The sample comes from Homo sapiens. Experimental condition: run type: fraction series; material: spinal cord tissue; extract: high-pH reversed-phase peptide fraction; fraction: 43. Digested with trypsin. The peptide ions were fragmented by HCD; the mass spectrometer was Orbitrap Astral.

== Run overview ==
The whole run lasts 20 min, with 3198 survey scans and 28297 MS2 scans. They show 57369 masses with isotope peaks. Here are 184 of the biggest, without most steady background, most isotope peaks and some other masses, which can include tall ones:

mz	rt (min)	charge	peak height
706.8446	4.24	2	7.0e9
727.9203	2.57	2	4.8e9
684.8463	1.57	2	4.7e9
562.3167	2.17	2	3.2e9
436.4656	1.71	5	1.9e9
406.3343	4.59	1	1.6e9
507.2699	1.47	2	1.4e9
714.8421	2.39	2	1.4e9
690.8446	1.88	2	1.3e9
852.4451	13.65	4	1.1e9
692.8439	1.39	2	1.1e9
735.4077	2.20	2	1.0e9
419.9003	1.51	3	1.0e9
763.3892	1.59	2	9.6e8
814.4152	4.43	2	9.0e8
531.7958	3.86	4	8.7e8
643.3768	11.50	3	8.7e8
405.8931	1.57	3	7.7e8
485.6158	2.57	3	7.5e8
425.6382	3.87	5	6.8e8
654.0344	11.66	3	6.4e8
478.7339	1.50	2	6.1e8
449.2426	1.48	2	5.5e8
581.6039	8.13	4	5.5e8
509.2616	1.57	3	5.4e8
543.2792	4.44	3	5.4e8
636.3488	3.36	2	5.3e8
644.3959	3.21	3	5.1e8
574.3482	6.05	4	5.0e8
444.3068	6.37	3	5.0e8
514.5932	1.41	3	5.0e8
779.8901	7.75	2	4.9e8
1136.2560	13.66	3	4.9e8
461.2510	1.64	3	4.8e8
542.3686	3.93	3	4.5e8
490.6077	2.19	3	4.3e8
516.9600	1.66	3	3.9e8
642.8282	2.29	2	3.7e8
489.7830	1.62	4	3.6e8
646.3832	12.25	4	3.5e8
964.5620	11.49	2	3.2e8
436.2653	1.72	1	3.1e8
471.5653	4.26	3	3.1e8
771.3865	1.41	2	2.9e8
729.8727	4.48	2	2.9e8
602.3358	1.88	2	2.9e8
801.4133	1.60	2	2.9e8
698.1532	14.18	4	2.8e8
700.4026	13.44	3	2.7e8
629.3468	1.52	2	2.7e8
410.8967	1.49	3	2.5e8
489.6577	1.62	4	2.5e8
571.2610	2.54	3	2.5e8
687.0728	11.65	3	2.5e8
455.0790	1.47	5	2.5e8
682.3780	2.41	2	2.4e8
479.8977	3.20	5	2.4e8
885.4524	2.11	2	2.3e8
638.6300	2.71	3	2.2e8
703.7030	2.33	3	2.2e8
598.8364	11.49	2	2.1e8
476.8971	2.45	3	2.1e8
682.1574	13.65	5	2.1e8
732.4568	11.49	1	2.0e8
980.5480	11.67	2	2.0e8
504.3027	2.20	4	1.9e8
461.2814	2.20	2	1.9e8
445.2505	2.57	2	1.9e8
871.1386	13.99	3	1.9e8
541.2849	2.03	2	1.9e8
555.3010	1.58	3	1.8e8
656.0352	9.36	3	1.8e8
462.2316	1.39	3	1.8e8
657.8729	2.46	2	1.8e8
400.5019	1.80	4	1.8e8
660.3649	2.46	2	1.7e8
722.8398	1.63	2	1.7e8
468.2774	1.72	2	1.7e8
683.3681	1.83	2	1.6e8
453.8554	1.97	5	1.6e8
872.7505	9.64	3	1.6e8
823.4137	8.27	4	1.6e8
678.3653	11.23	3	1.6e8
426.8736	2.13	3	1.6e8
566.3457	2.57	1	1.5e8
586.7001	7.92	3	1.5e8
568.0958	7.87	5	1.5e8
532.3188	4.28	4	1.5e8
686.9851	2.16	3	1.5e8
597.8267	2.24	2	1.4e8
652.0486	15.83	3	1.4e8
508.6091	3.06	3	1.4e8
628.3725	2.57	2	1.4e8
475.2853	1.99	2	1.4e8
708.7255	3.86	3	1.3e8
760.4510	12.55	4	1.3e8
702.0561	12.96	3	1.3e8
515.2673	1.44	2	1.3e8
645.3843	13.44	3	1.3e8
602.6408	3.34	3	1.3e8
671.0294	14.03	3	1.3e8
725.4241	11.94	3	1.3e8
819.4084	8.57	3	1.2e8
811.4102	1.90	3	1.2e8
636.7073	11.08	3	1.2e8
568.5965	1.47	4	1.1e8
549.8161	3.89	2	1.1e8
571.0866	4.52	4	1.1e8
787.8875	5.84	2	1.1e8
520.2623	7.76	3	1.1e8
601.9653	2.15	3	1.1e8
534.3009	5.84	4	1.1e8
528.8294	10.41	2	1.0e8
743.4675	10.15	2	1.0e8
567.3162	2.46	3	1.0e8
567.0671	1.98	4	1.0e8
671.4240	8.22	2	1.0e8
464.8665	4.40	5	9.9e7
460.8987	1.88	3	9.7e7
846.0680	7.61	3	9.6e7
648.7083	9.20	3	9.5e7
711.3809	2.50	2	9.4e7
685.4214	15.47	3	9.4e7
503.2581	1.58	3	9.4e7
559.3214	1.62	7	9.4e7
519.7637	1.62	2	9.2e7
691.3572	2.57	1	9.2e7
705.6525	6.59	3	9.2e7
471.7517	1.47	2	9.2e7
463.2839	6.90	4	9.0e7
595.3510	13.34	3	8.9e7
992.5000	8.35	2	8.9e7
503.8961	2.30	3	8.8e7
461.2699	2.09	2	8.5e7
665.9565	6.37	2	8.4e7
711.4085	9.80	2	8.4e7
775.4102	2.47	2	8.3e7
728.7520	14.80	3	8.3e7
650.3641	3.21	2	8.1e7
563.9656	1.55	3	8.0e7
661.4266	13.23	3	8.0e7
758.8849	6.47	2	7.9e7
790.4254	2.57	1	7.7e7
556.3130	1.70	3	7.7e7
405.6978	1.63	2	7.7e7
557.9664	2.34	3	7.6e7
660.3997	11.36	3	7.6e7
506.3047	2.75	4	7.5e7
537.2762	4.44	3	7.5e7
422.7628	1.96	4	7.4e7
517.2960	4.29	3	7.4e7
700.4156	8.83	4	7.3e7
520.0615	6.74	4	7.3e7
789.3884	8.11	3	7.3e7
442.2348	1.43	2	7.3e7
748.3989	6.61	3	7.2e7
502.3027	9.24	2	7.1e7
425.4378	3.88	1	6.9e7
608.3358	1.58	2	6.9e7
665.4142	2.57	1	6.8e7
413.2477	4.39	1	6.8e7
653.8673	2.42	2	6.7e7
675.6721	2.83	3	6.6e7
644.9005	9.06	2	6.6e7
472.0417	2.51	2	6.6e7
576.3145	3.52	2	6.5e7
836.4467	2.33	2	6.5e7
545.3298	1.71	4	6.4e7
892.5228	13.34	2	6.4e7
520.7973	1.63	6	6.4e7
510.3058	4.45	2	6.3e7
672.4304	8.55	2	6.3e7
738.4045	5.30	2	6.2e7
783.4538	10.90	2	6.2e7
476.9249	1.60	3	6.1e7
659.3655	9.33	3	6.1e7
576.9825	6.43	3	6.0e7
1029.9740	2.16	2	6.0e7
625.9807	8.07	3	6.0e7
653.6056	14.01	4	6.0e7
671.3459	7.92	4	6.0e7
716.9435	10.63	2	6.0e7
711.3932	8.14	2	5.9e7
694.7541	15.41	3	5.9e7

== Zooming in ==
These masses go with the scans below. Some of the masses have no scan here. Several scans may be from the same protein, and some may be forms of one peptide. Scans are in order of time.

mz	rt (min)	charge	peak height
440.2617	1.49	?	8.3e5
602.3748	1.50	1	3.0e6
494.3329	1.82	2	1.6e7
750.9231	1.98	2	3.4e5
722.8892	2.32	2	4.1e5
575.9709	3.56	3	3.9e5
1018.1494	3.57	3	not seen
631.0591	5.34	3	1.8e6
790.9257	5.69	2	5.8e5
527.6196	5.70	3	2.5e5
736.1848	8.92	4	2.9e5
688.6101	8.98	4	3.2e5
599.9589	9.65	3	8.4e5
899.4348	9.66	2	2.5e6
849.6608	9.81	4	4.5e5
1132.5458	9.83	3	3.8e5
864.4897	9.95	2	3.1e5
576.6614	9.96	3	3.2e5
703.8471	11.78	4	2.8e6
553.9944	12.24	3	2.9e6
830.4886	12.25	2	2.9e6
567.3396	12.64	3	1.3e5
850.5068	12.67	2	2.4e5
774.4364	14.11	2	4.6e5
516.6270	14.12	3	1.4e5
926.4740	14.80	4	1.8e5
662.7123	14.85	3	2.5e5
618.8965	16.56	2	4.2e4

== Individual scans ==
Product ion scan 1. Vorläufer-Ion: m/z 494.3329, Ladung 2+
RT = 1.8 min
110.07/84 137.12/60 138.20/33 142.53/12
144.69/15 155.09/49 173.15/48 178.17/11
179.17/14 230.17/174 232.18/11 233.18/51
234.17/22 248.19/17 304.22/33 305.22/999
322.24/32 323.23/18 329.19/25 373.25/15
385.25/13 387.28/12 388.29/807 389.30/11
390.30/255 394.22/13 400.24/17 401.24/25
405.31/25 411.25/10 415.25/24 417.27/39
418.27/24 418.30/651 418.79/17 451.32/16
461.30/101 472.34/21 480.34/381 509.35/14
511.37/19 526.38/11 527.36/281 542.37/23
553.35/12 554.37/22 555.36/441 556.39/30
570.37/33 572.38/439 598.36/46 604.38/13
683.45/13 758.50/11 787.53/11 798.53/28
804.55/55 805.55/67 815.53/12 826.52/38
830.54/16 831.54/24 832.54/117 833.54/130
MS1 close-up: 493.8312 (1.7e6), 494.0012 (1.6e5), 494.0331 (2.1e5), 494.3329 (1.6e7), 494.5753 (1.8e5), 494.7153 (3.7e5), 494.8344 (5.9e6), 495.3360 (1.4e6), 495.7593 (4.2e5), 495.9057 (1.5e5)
Fragment ions: no ion series assigned
Candidate: none found

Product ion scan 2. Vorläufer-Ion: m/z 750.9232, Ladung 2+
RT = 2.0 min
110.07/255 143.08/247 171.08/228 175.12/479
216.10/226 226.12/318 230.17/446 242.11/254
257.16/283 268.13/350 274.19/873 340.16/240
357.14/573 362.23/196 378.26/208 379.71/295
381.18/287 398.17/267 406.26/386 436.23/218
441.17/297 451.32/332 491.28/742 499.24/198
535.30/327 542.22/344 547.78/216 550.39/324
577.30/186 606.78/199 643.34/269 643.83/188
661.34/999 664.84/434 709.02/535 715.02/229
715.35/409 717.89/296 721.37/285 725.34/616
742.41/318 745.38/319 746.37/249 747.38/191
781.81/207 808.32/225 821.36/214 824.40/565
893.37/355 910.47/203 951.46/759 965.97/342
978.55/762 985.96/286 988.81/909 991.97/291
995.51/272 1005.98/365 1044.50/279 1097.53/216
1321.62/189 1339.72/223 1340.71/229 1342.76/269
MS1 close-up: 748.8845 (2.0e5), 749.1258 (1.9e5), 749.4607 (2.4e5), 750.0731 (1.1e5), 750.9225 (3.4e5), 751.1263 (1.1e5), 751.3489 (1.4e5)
Fragment ions:
451.32	y1 +K[TMTpro]
550.39	y2 +V
406.26	b1 +[TMTpro]-T
535.30	b2 +E
721.37	b4 +GE
951.46	b6 +TE
378.26	a1
742.41	p-NH3^2+
Candidate: [TMTpro]-TEGETEVK[TMTpro], probability 0.90
Protein: Spermatid perinuclear RNA-binding protein (STRBP, Q96SI9)

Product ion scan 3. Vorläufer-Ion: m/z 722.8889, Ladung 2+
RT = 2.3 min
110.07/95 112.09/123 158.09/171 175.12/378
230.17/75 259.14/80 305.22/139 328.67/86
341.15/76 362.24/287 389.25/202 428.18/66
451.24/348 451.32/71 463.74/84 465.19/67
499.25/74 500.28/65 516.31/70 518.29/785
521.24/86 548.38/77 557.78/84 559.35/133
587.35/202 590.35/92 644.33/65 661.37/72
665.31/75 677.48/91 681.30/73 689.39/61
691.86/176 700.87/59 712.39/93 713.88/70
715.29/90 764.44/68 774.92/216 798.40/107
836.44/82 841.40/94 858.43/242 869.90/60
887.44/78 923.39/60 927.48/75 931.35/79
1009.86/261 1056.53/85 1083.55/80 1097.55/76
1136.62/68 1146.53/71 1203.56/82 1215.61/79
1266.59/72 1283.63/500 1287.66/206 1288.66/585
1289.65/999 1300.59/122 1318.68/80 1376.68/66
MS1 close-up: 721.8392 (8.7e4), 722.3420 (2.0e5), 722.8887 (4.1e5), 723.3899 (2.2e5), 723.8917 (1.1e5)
Fragment ions:
175.12	y1 +R
389.25	y3 +LT
518.29	y4 +E
858.43	y8
1083.55	y11 +PGA
362.24	b1 +[TMTpro]-G
516.31	b3 +PG
587.35	b4 +A
927.48	b8
1056.53	b9 +E
158.09	y1-NH3
259.14	y2-NH3
500.28	y4-H2O
841.40	y8-NH3
559.35	a4
713.88	p-H2O^2+
341.15	int(PAGD)
112.09	immonium R-NH3
Candidate: [TMTpro]-GPGAPAGDELTR, probability 0.99
Protein: EMILIN-3 (EMILIN3, Q9NT22)

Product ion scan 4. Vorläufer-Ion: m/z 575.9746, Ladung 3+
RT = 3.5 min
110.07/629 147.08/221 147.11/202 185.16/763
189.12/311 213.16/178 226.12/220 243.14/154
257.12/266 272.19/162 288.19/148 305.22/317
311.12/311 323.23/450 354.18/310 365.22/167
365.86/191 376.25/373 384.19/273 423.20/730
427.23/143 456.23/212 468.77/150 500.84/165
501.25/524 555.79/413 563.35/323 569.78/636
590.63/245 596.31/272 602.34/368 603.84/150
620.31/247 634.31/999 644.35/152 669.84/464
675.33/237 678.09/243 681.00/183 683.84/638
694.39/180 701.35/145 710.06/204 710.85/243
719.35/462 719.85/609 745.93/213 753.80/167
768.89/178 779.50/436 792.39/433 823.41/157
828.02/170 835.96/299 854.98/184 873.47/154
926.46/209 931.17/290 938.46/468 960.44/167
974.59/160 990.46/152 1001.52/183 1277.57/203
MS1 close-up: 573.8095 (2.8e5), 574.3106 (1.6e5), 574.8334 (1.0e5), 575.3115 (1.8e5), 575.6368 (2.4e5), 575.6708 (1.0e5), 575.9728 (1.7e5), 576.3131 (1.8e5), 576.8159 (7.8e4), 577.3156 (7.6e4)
Fragment ions:
147.08	y1 +Q
701.35	y6
926.46	y8 +PQ
376.25	b1 +[TMTpro]-A
602.34	b3 +PE
257.12	y2-H2O
Candidate: [TMTpro]-APEPTPQQVAQQQ, probability 0.90
Protein: Chromodomain-helicase-DNA-binding protein 4 (CHD4, Q14839)

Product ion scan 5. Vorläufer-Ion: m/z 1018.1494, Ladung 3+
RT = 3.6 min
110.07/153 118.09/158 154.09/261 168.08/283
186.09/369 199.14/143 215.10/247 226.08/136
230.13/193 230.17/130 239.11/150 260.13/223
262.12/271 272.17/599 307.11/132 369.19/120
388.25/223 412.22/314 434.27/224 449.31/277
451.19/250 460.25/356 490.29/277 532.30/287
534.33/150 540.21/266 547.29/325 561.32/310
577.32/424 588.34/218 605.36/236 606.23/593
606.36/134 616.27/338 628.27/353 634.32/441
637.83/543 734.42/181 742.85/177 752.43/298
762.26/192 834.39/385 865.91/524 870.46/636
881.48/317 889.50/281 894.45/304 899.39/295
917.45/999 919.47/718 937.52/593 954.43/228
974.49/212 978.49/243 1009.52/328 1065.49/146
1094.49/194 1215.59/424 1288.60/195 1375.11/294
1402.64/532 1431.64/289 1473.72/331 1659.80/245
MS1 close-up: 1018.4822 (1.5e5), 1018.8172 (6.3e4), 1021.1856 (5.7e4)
Fragment ions:
272.17	y2 +PR
460.25	y4 +ST
547.29	y5 +S
917.45	y8 +PC[Carbamidomethyl]I
1288.60	y12
605.36	b3 +[TMTpro]-TQA
752.43	b4 +F
1009.52	b6 +QE
588.34	b3-NH3
734.42	b4-H2O
Candidate: [TMTpro]-TQAFQEQEQGQGQGQGEPC[Carbamidomethyl]ISSTPR, probability 0.90
Protein: Protein phosphatase Slingshot homolog 3 (SSH3, Q8TE77)

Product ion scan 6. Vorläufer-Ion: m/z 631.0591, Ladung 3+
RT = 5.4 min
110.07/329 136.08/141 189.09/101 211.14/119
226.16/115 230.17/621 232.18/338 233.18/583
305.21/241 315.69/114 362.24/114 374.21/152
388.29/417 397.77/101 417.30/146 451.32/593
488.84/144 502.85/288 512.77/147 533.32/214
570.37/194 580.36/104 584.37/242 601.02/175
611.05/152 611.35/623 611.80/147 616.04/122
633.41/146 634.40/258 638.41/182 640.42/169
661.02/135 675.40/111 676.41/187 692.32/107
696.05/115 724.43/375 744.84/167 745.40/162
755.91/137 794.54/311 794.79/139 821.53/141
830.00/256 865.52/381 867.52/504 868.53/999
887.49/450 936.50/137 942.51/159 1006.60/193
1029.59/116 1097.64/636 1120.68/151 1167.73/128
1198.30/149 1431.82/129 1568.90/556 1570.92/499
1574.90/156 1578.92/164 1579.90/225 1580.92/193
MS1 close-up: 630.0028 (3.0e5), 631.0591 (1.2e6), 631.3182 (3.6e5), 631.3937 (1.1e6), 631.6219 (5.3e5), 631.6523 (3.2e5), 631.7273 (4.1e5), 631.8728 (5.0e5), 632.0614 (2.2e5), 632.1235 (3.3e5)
Fragment ions:
451.32	y1 +K[TMTpro]
226.16	y1^2+
611.35	y2 +C[Carbamidomethyl]
724.43	y3 +I
887.49	y4 +Y
1097.64	y6 +PL
362.24	b1 +[TMTpro]-G
794.54	b2 +K[TMTpro]
397.77	b2^2+
502.85	b4^2+ +PL
1167.73	b5 +Y
584.37	b5^2+
374.21	int(PLY)
136.08	immonium Y
305.21	whole tag
Candidate: [TMTpro]-GK[TMTpro]PLYIC[Carbamidomethyl]K[TMTpro], probability 0.99
Protein: E3 ubiquitin-protein ligase UBR3 (UBR3, Q6ZT12)

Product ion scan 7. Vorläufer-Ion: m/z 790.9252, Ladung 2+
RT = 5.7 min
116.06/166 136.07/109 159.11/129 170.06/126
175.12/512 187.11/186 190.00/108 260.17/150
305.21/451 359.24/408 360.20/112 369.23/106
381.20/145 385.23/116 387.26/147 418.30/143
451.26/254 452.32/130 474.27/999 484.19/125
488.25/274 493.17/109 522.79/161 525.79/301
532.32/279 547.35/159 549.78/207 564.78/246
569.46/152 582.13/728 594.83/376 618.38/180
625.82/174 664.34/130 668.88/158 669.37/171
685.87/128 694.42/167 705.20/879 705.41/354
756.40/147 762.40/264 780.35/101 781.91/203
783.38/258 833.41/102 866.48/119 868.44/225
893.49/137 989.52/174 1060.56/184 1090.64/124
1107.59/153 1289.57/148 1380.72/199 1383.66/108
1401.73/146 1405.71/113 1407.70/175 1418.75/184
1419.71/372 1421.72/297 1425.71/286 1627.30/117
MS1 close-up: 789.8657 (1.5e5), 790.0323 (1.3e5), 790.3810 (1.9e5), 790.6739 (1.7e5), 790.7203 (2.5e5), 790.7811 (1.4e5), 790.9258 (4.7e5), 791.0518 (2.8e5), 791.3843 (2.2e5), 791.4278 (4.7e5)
Fragment ions:
175.12	y1 +R
359.24	y3 +AI
474.27	y4 +D
989.52	y9
1060.56	y10 +A
705.41	b4
893.49	b6 +TS
1107.59	b8 +VD
781.91	p-H2O^2+
305.21	whole tag
Candidate: [TMTpro]-SEAITSVDDAIR, probability 0.99
Protein: Epidermal growth factor receptor kinase substrate 8-like protein 2 (EPS8L2, Q9H6S3)

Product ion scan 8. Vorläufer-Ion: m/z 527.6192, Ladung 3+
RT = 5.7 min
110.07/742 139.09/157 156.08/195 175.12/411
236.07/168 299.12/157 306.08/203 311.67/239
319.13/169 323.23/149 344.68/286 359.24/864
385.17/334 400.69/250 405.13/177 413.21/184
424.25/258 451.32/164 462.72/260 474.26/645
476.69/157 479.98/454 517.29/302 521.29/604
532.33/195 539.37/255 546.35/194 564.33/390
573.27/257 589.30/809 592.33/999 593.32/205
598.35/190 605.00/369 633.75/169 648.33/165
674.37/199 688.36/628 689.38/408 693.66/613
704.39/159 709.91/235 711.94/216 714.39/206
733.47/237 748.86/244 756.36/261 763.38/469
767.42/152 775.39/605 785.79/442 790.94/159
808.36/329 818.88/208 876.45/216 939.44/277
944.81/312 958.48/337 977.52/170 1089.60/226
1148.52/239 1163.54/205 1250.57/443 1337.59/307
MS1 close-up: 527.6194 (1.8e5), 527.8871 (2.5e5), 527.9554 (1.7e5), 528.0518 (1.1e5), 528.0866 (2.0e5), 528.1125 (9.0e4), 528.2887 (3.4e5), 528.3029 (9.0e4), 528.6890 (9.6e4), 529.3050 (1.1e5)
Same neutral mass as scan 7, at another charge and at about the same time. Shared peaks include scan 7's y1, y3 and y4.
Fragment ions:
175.12	y1 +R
359.24	y3 +AI
474.26	y4 +D
589.30	y5 +D
688.36	y6 +V
344.68	y6^2+
775.39	y7 +S
876.45	y8 +T
521.29	b2 +[TMTpro]-SE
592.33	b3 +A
564.33	a3
Candidate: [TMTpro]-SEAITSVDDAIR, probability 0.99
Protein: Epidermal growth factor receptor kinase substrate 8-like protein 2 (EPS8L2, Q9H6S3)

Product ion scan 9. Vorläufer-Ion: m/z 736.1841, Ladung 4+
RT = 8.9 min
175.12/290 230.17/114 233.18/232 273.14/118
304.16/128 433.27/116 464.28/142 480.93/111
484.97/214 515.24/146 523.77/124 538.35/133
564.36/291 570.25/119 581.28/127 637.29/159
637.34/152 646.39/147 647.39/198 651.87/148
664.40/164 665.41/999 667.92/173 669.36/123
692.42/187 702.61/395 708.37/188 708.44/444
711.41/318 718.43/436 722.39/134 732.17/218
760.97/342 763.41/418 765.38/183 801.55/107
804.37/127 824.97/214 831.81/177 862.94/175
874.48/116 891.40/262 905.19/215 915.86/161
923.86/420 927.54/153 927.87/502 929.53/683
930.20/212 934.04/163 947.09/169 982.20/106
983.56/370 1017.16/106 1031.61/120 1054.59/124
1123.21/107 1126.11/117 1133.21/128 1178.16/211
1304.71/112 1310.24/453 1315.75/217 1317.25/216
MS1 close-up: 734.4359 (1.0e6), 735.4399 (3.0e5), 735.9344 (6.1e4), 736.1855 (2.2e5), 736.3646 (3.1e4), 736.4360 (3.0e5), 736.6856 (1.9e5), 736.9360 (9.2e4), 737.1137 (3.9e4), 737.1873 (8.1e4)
Fragment ions:
175.12	y1 +R
304.16	y2 +E
804.37	y5 +QWW
891.40	y6 +S
433.27	b1 +[TMTpro]-Q
646.39	b3 +VN
983.56	y10-NH3^2+
1017.16	b10-H2O^2+
Candidate: [TMTpro]-QVNITVQK[TMTpro]K[TMTpro]VSQWWER, probability 0.90
Protein: Very-long-chain (3R)-3-hydroxyacyl-CoA dehydratase 3 (HACD3, Q9P035)

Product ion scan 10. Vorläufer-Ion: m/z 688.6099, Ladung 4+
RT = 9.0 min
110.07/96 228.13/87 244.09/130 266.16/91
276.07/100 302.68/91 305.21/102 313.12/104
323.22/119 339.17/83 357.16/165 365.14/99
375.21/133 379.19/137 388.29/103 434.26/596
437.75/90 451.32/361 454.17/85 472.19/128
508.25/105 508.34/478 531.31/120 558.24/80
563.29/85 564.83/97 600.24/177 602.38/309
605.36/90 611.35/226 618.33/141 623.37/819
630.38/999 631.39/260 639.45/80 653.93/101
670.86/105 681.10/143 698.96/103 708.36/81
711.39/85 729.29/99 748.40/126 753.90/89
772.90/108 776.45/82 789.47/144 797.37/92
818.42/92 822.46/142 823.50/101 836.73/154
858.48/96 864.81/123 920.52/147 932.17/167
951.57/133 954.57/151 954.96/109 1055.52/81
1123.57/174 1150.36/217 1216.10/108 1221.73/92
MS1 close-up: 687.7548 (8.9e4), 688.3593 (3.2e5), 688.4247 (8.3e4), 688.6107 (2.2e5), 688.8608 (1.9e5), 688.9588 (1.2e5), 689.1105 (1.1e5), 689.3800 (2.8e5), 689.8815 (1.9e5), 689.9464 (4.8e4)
Fragment ions:
451.32	y1 +K[TMTpro]
508.34	y2 +G
623.37	y3 +D
823.50	y5 +TV
434.26	b1 +[TMTpro]-E
531.31	b2 +P
630.38	b3 +V
858.48	b5 +PM
605.36	y3-H2O
602.38	a3
357.16	int(PMQ)
472.19	int(PMQD)
600.24	int(PMQDQ)
729.29	int(PMQDQE)
305.21	whole tag
Candidate: [TMTpro]-EPVPMQDQEQVLNDTVDGK[TMTpro] selected as M+1, probability 0.90
Protein: Ras GTPase-activating protein 1 (RASA1, P20936)

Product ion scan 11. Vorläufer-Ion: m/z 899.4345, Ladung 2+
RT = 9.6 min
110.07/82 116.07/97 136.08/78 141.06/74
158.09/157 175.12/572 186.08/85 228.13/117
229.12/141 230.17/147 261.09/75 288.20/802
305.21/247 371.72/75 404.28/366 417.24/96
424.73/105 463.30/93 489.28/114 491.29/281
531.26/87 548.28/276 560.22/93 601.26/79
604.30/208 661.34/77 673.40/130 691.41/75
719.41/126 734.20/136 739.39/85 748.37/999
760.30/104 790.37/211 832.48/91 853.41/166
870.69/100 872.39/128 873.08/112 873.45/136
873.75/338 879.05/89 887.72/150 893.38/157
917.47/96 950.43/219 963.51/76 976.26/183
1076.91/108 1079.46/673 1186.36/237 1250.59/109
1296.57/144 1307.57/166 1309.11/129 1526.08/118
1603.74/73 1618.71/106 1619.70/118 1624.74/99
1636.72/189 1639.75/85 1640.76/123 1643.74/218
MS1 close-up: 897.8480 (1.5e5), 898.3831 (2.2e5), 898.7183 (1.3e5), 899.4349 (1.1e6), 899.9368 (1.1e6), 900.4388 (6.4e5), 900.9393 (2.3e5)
Fragment ions:
175.12	y1 +R
288.20	y2 +L
417.24	y3 +E
548.28	y4 +M
748.37	y6 +AE
950.43	y8 +SD
1079.46	y9 +E
1307.57	y11 +LD
491.29	b1 +[TMTpro]-W
719.41	b3 +LD
1250.59	b8
158.09	y1-NH3
531.26	y4-NH3
917.47	b5-H2O
463.30	a1
691.41	a3
229.12	int(LD)
261.09	int(EM)
305.21	whole tag
Candidate: [TMTpro]-WLDESDAEMELR, probability 0.99
Protein: Very-long-chain (3R)-3-hydroxyacyl-CoA dehydratase 3 (HACD3, Q9P035)

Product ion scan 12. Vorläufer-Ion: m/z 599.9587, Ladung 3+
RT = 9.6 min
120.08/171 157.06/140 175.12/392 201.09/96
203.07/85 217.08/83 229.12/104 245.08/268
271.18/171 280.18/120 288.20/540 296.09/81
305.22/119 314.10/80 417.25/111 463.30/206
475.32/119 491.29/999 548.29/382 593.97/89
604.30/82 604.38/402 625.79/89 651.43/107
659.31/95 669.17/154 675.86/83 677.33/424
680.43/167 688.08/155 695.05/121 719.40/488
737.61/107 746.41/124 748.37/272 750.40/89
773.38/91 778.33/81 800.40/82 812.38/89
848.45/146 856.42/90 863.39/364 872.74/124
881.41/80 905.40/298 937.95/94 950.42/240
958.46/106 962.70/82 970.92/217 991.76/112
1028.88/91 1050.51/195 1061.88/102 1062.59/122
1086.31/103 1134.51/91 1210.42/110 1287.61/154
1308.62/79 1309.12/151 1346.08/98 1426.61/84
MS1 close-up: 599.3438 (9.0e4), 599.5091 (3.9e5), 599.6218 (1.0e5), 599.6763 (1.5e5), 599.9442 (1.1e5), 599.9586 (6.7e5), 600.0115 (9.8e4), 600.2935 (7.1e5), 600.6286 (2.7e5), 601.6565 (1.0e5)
The same neutral mass as scan 11, at another charge and at about the same time. Recurring here: that scan's b1, b3, y1, y2, y3, y4, y6 and y8.
Fragment ions:
175.12	y1 +R
288.20	y2 +L
417.25	y3 +E
548.29	y4 +M
677.33	y5 +E
748.37	y6 +A
863.39	y7 +D
950.42	y8 +S
491.29	b1 +[TMTpro]-W
604.38	b2 +L
719.40	b3 +D
848.45	b4 +E
1050.51	b6 +SD
271.18	y2-NH3
659.31	y5-H2O
463.30	a1
201.09	int(AE)
203.07	int(SD)
217.08	int(ES)
229.12	int(LD)
245.08	int(DE)
305.22	whole tag
Candidate: [TMTpro]-WLDESDAEMELR, probability 0.99
Protein: Very-long-chain (3R)-3-hydroxyacyl-CoA dehydratase 3 (HACD3, Q9P035)

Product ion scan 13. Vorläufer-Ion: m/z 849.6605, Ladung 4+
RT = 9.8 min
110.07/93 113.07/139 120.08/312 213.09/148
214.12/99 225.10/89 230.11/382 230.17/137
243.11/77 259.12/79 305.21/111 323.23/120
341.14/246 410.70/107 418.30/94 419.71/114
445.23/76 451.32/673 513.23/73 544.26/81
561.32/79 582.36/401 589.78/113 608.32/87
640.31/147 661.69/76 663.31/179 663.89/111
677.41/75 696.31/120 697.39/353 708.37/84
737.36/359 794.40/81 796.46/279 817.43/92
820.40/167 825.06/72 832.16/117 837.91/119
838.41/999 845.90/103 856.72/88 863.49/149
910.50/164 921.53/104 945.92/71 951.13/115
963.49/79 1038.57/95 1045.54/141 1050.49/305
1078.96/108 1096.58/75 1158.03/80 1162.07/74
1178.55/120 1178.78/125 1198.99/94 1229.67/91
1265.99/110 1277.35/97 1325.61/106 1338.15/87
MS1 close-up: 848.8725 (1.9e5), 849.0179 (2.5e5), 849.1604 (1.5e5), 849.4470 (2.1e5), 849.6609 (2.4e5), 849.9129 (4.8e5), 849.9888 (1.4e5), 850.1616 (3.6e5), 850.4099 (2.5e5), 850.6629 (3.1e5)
Fragment ions:
451.32	y1 +K[TMTpro]
582.36	y2 +M
697.39	y3 +D
796.46	y4 +V
910.50	y5 +N
1038.57	y6 +Q
608.32	b3 +[TMTpro]-ESS
737.36	b4 +E
838.41	b5 +T
1050.49	b7 +PD
1178.55	b8 +Q
1325.61	b9 +F
820.40	b5-H2O
213.09	int(PD)
214.12	int(NV)
243.11	int(QN)
341.14	int(PDQ)
120.08	immonium F
305.21	whole tag
Candidate: [TMTpro]-ESSETPDQFMTADETRN[Deamidated]LQNVDMK[TMTpro], probability 0.80
Protein: CD44 antigen (CD44, P16070), if the peptide is right

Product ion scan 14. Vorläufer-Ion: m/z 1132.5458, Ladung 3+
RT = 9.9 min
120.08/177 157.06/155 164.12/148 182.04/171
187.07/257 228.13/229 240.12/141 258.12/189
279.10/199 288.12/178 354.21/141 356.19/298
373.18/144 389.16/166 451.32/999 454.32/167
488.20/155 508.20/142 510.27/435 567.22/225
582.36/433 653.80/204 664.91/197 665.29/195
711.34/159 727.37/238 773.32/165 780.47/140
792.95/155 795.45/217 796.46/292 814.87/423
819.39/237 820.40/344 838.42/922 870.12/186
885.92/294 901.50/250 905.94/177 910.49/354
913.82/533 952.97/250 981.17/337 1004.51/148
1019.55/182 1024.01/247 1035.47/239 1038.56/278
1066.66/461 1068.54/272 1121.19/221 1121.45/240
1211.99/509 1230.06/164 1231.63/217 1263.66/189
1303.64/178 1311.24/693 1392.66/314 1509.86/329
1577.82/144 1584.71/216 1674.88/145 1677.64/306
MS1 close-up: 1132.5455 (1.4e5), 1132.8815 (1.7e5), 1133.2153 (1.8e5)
Fragment ions:
451.32	y1 +K[TMTpro]
582.36	y2 +M
796.46	y4 +VD
910.49	y5 +N
1038.56	y6 +Q
838.42	b5
820.40	b5-H2O
288.12	int(TAD)
356.19	int(LQN)
120.08	immonium F
Candidate: [TMTpro]-ESSETPDQFMTADETRN[Deamidated]LQNVDMK[TMTpro], probability 0.60 or [TMTpro]-ESSETPDQ[Deamidated]FMTADETRNLQNVDMK[TMTpro], probability 0.15 or [TMTpro]-ESSETPDQFMTADETRNLQNVDMK[TMTpro] selected as M+1, probability 0.05
Protein: CD44 antigen (CD44, P16070), if the peptide is right

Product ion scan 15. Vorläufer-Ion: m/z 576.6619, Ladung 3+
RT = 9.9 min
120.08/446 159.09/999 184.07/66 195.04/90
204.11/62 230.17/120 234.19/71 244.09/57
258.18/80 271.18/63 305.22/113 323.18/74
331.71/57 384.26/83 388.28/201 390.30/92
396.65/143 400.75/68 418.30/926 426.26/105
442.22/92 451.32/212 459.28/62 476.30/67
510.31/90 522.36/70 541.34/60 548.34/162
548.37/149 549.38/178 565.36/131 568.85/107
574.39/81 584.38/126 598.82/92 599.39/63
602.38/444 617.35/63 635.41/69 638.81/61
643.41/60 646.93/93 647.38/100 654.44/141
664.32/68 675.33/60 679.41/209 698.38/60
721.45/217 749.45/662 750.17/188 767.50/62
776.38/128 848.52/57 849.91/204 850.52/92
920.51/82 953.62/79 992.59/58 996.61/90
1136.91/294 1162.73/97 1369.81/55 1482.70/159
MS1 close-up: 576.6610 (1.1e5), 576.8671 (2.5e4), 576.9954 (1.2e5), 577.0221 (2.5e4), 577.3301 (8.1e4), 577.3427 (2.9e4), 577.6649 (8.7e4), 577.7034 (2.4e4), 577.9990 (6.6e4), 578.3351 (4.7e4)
Fragment ions:
451.32	y1 +K[TMTpro]
565.36	y2 +N
679.41	y3 +N
418.30	b1 +[TMTpro]-L
602.38	b3 +PS
749.45	b4 +F
548.34	y2-NH3
584.38	b3-H2O
390.30	a1
574.39	a3
721.45	a4
120.08	immonium F
159.09	immonium W
305.22	whole tag
Candidate: [TMTpro]-LPSFWNNNK[TMTpro], probability 0.99
Protein: Carboxypeptidase M (CPM, P14384)

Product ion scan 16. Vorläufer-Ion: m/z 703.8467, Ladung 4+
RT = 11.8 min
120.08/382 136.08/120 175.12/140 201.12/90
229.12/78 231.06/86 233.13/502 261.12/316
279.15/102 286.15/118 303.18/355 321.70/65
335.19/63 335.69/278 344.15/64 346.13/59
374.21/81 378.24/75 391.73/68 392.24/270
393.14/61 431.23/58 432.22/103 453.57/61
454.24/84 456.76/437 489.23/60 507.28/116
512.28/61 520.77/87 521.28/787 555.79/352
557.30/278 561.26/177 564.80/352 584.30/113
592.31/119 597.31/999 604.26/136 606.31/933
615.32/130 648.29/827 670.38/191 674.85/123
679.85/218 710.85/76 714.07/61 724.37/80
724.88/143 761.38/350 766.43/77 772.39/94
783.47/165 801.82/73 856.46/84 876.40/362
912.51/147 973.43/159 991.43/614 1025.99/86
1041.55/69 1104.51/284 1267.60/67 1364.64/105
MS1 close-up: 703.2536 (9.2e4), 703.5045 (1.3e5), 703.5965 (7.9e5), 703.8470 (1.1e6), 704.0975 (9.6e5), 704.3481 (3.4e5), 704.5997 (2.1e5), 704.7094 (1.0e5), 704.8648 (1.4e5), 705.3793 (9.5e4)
Fragment ions:
175.12	y1 +R
303.18	y2 +Q
432.22	y3 +E
561.26	y4 +E
648.29	y5 +S
761.38	y6 +L
876.40	y7 +D
991.43	y8 +D
1104.51	y9 +I
1364.64	y11 +PY
557.30	b2 +[TMTpro]-DH
279.15	b2^2+
670.38	b3 +L
335.69	b3^2+
783.47	b4 +L
392.24	b4^2+
912.51	b5 +E
456.76	b5^2+
1041.55	b6 +E
521.28	b6^2+
564.80	b7^2+ +S
615.32	b8^2+ +T
724.37	b10^2+ +FA
1025.99	b15^2+
286.15	y2-NH3
973.43	y8-H2O
512.28	b6-H2O^2+
555.79	b7-H2O^2+
606.31	b8-H2O^2+
679.85	b9-H2O^2+
201.12	int(LS)
229.12	int(ID)
231.06	int(DD)
233.13	int(PY-CO)
261.12	int(PY)
344.15	int(IDD)
374.21	int(PYI)
489.23	int(PYID)
604.26	int(PYIDD)
120.08	immonium F
136.08	immonium Y
724.88	b10^2+ isotope
Candidate: [TMTpro]-DHLLEESTFAPYIDDLSEEQR selected as M+1, probability 0.99
Protein: Reticulon-1 (RTN1, Q16799)

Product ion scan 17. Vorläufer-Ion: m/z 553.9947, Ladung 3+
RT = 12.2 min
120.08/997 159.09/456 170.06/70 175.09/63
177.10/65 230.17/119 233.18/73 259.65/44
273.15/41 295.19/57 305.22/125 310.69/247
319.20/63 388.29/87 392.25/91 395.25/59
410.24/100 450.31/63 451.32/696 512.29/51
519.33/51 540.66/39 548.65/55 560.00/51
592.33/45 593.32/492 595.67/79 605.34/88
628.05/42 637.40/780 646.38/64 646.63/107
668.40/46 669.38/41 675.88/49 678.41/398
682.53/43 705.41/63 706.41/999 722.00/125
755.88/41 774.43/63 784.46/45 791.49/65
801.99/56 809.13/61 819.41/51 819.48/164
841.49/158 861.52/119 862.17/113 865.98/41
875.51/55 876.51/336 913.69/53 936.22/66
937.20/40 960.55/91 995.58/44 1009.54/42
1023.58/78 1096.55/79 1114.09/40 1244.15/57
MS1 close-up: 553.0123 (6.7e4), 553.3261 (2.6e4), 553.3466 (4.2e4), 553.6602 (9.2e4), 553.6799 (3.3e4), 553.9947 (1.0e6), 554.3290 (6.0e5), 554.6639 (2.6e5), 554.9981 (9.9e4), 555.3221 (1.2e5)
Fragment ions:
451.32	y1 +K[TMTpro]
637.40	y2 +W
319.20	y2^2+
784.46	y3 +F
841.49	y4 +G
392.25	b1 +[TMTpro]-S
593.32	b4 +SGG
706.41	b5 +L
819.48	b6 +L
876.51	b7 +G
1023.58	b8 +F
310.69	y2-NH3^2+
678.41	a5
791.49	a6
995.58	a8
120.08	immonium F
159.09	immonium W
305.22	whole tag
Candidate: [TMTpro]-SSGGLLGFWK[TMTpro], probability 0.99
Protein: Pleckstrin homology domain-containing family O member 2 (PLEKHO2, Q8TD55)

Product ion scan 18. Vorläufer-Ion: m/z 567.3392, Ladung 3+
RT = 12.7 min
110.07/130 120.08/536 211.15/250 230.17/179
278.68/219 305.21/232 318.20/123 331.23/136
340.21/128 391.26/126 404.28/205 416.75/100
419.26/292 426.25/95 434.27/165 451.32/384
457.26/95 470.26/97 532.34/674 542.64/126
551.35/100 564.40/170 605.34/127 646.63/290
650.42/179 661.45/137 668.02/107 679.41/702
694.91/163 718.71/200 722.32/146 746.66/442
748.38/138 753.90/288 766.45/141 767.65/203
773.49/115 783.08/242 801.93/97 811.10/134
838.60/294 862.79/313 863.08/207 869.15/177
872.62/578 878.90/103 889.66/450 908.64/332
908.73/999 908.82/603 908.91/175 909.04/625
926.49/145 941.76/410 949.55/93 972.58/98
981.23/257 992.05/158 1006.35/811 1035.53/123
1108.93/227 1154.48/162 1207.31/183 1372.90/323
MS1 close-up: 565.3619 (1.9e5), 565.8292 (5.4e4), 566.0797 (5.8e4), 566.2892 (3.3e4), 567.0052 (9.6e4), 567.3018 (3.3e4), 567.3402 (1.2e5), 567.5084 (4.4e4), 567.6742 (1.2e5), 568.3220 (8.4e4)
Fragment ions:
451.32	y1 +K[TMTpro]
564.40	y2 +L
661.45	y3 +P
331.23	y3^2+
419.26	b1 +[TMTpro]-N
532.34	b2 +I
679.41	b3 +F
766.45	b4 +S
926.49	b5 +C[Carbamidomethyl]
391.26	a1
120.08	immonium F
Candidate: [TMTpro]-NIFSC[Carbamidomethyl]LPLK[TMTpro], probability 0.99
Protein: Epoxide hydrolase 4 (EPHX4, Q8IUS5)

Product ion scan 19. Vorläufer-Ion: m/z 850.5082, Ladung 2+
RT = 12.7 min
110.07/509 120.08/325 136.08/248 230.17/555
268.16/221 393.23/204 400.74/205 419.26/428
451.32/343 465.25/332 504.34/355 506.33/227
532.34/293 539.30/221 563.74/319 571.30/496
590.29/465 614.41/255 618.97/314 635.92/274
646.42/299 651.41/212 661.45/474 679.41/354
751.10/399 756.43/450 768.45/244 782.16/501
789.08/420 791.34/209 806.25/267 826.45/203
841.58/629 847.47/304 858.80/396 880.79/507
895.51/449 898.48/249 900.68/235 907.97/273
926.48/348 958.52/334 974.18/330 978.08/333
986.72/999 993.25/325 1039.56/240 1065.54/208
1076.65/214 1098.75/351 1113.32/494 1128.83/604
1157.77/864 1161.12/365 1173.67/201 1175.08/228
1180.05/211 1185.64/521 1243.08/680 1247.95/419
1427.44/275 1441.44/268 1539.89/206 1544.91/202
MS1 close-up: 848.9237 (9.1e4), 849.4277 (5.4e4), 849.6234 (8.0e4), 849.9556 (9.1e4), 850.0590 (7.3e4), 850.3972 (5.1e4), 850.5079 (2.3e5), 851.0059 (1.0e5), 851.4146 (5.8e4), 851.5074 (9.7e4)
The same neutral mass as scan 18, at another charge and at about the same time. The peaks in common include that scan's b1, b2, b3, b5, y1 and y3.
Fragment ions:
451.32	y1 +K[TMTpro]
661.45	y3 +PL
419.26	b1 +[TMTpro]-N
532.34	b2 +I
679.41	b3 +F
926.48	b5 +SC[Carbamidomethyl]
1039.56	b6 +L
504.34	a2
651.41	a3
898.48	a5
120.08	immonium F
Candidate: [TMTpro]-NIFSC[Carbamidomethyl]LPLK[TMTpro], probability 0.90
Protein: Epoxide hydrolase 4 (EPHX4, Q8IUS5)

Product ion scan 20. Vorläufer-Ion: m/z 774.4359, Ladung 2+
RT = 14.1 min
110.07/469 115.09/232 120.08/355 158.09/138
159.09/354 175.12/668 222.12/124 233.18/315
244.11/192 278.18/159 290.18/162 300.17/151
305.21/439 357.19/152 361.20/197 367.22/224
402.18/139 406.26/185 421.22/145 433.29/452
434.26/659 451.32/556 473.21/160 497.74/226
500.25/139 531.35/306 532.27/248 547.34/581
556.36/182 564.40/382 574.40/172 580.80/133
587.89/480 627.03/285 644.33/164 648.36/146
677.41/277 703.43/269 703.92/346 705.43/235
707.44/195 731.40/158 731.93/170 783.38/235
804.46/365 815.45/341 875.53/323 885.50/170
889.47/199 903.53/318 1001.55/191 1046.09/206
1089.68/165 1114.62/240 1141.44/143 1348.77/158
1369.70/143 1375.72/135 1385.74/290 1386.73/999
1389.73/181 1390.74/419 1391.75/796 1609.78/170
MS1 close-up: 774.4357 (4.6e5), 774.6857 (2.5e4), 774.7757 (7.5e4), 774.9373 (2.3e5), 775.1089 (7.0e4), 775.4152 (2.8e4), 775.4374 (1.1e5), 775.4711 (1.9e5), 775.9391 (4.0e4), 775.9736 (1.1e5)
Fragment ions:
175.12	y1 +R
361.20	y2 +W
532.27	y4 +NG
815.45	y7 +AVL
1001.55	y8 +W
1114.62	y9 +L
434.26	b1 +[TMTpro]-E
547.34	b2 +L
804.46	b4 +WA
903.53	b5 +V
158.09	y1-NH3
885.50	b5-H2O
406.26	a1
705.43	a3
875.53	a5
357.19	int(WAV)
159.09	immonium W
305.21	whole tag
Candidate: [TMTpro]-ELWAVLNGWR, probability 0.99
Protein: Sorcin (SRI, P30626)

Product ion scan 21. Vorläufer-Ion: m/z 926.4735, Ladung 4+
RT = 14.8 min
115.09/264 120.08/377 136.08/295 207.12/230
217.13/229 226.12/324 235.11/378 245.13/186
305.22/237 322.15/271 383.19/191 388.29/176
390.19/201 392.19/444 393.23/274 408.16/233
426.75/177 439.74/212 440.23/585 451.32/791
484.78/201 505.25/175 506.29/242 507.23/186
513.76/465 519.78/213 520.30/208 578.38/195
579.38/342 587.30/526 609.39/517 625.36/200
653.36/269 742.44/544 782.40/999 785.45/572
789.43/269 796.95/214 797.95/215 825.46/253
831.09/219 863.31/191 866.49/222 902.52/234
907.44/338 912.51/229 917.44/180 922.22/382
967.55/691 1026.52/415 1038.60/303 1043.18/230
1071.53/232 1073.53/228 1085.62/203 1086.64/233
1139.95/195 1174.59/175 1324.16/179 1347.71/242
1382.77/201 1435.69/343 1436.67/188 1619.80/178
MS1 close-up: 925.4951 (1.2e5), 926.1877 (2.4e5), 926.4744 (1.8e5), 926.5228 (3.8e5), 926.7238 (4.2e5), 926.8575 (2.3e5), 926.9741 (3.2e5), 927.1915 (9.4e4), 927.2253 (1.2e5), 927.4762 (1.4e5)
Fragment ions:
451.32	y1 +K[TMTpro]
579.38	y2 +Q
742.44	y3 +Y
967.55	y5 +PQ
1038.60	y6 +A
506.29	b2 +[TMTpro]-SN
653.36	b3 +F
782.40	b4 +E
1026.52	b6 +PF
1435.69	b9 +FMM
1619.80	b11 +IA
1324.16	b21-H2O^2+
625.36	a3
922.22	p-NH3^4+
322.15	int(PHS)
392.19	int(PFF)
587.30	int(PAPHSP)
120.08	immonium F
136.08	immonium Y
305.22	whole tag
Candidate: [TMTpro]-SNFEPFFMMIATPAPHSPWTAAPQYQK[TMTpro], probability 0.90
Protein: N-acetylglucosamine-6-sulfatase (GNS, P15586)

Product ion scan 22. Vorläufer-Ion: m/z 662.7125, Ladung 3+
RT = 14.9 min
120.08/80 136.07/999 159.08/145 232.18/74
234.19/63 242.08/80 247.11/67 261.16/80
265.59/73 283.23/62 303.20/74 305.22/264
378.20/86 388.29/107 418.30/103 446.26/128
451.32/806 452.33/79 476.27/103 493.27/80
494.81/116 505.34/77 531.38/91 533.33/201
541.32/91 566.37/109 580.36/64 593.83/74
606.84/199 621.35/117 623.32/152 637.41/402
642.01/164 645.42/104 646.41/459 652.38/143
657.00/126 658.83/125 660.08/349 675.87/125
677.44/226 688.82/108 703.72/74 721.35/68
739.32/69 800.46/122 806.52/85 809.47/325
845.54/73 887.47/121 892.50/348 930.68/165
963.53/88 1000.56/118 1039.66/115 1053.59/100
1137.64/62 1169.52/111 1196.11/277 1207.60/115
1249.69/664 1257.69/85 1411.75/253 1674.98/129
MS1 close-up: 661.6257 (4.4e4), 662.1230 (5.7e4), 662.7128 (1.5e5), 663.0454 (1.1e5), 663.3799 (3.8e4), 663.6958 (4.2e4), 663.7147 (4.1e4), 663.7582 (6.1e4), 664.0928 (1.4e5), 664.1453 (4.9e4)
Fragment ions:
451.32	y1 +K[TMTpro]
637.41	y2 +W
800.46	y3 +Y
963.53	y4 +Y
533.33	b2 +[TMTpro]-DL
646.41	b3 +I
809.47	b4 +Y
892.50	b5-H2O
505.34	a2
378.20	int(IYT)
136.07	immonium Y
305.22	whole tag
Candidate: [TMTpro]-DLIYTLYYWK[TMTpro], probability 0.99
Protein: Tissue factor (F3, P13726)

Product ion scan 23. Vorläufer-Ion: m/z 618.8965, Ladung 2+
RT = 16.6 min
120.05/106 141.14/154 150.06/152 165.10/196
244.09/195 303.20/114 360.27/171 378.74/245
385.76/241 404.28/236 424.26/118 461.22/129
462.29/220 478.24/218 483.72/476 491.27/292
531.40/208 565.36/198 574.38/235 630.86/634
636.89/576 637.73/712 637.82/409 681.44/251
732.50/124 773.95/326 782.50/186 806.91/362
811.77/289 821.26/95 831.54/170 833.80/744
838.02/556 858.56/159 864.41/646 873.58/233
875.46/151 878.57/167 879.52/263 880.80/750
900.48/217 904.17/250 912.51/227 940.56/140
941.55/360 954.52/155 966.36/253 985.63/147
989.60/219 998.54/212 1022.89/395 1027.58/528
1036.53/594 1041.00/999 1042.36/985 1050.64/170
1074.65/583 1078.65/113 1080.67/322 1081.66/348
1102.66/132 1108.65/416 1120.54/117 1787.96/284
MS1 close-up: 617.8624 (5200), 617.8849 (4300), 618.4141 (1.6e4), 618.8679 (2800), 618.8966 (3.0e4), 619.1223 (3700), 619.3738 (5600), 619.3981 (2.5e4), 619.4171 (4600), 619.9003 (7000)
Fragment ions: no ion series assigned
Candidate: unknown

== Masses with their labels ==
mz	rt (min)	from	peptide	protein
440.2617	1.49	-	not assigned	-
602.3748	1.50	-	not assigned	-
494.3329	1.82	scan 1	not assigned	-
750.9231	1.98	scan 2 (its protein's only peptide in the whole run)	[TMTpro]-TEGETEVK[TMTpro]	STRBP (rests on one peptide)
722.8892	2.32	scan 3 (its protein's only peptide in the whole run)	[TMTpro]-GPGAPAGDELTR	EMILIN3 (rests on one peptide)
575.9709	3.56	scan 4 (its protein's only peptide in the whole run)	[TMTpro]-APEPTPQQVAQQQ	CHD4 (rests on one peptide)
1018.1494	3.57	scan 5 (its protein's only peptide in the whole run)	[TMTpro]-TQAFQEQEQGQGQGQGEPC[Carbamidomethyl]ISSTPR	SSH3 (rests on one peptide)
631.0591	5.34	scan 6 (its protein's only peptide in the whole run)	[TMTpro]-GK[TMTpro]PLYIC[Carbamidomethyl]K[TMTpro]	UBR3 (rests on one peptide)
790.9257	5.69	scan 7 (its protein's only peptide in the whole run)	[TMTpro]-SEAITSVDDAIR	EPS8L2 (rests on one peptide)
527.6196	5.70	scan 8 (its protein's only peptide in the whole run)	[TMTpro]-SEAITSVDDAIR	EPS8L2 (rests on one peptide)
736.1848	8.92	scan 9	[TMTpro]-QVNITVQK[TMTpro]K[TMTpro]VSQWWER	HACD3
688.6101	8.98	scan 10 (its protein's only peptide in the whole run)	[TMTpro]-EPVPMQDQEQVLNDTVDGK[TMTpro] selected as M+1	RASA1 (rests on one peptide)
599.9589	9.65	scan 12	[TMTpro]-WLDESDAEMELR	HACD3
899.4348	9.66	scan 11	[TMTpro]-WLDESDAEMELR	HACD3
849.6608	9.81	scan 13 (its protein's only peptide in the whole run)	[TMTpro]-ESSETPDQFMTADETRN[Deamidated]LQNVDMK[TMTpro] (uncertain)	CD44, if the peptide is right (rests on one peptide)
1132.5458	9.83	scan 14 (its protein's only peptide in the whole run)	[TMTpro]-ESSETPDQFMTADETRN[Deamidated]LQNVDMK[TMTpro] (uncertain)	CD44, if the peptide is right (rests on one peptide)
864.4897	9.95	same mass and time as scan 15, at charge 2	[TMTpro]-LPSFWNNNK[TMTpro]	CPM
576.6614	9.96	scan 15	[TMTpro]-LPSFWNNNK[TMTpro]	CPM
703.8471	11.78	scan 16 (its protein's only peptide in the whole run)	[TMTpro]-DHLLEESTFAPYIDDLSEEQR selected as M+1	RTN1 (rests on one peptide)
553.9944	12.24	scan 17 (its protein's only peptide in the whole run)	[TMTpro]-SSGGLLGFWK[TMTpro]	PLEKHO2 (rests on one peptide)
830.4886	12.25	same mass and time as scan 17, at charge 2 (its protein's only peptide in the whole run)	[TMTpro]-SSGGLLGFWK[TMTpro]	PLEKHO2 (rests on one peptide)
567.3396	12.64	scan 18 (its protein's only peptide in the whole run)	[TMTpro]-NIFSC[Carbamidomethyl]LPLK[TMTpro]	EPHX4 (rests on one peptide)
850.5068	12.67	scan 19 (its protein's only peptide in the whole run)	[TMTpro]-NIFSC[Carbamidomethyl]LPLK[TMTpro]	EPHX4 (rests on one peptide)
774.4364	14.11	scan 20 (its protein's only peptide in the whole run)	[TMTpro]-ELWAVLNGWR	SRI (rests on one peptide)
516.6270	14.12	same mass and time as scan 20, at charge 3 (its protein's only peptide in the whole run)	[TMTpro]-ELWAVLNGWR	SRI (rests on one peptide)
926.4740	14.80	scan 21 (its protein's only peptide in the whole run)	[TMTpro]-SNFEPFFMMIATPAPHSPWTAAPQYQK[TMTpro]	GNS (rests on one peptide)
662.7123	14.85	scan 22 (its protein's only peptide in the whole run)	[TMTpro]-DLIYTLYYWK[TMTpro]	F3 (rests on one peptide)
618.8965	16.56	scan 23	not assigned	-

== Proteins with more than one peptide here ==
- Scans 9, 11 and 12: 2 peptides of Very-long-chain (3R)-3-hydroxyacyl-CoA dehydratase 3 (HACD3, Q9P035). These scans cover residues 77-92 and 110-121 of its 362 residues.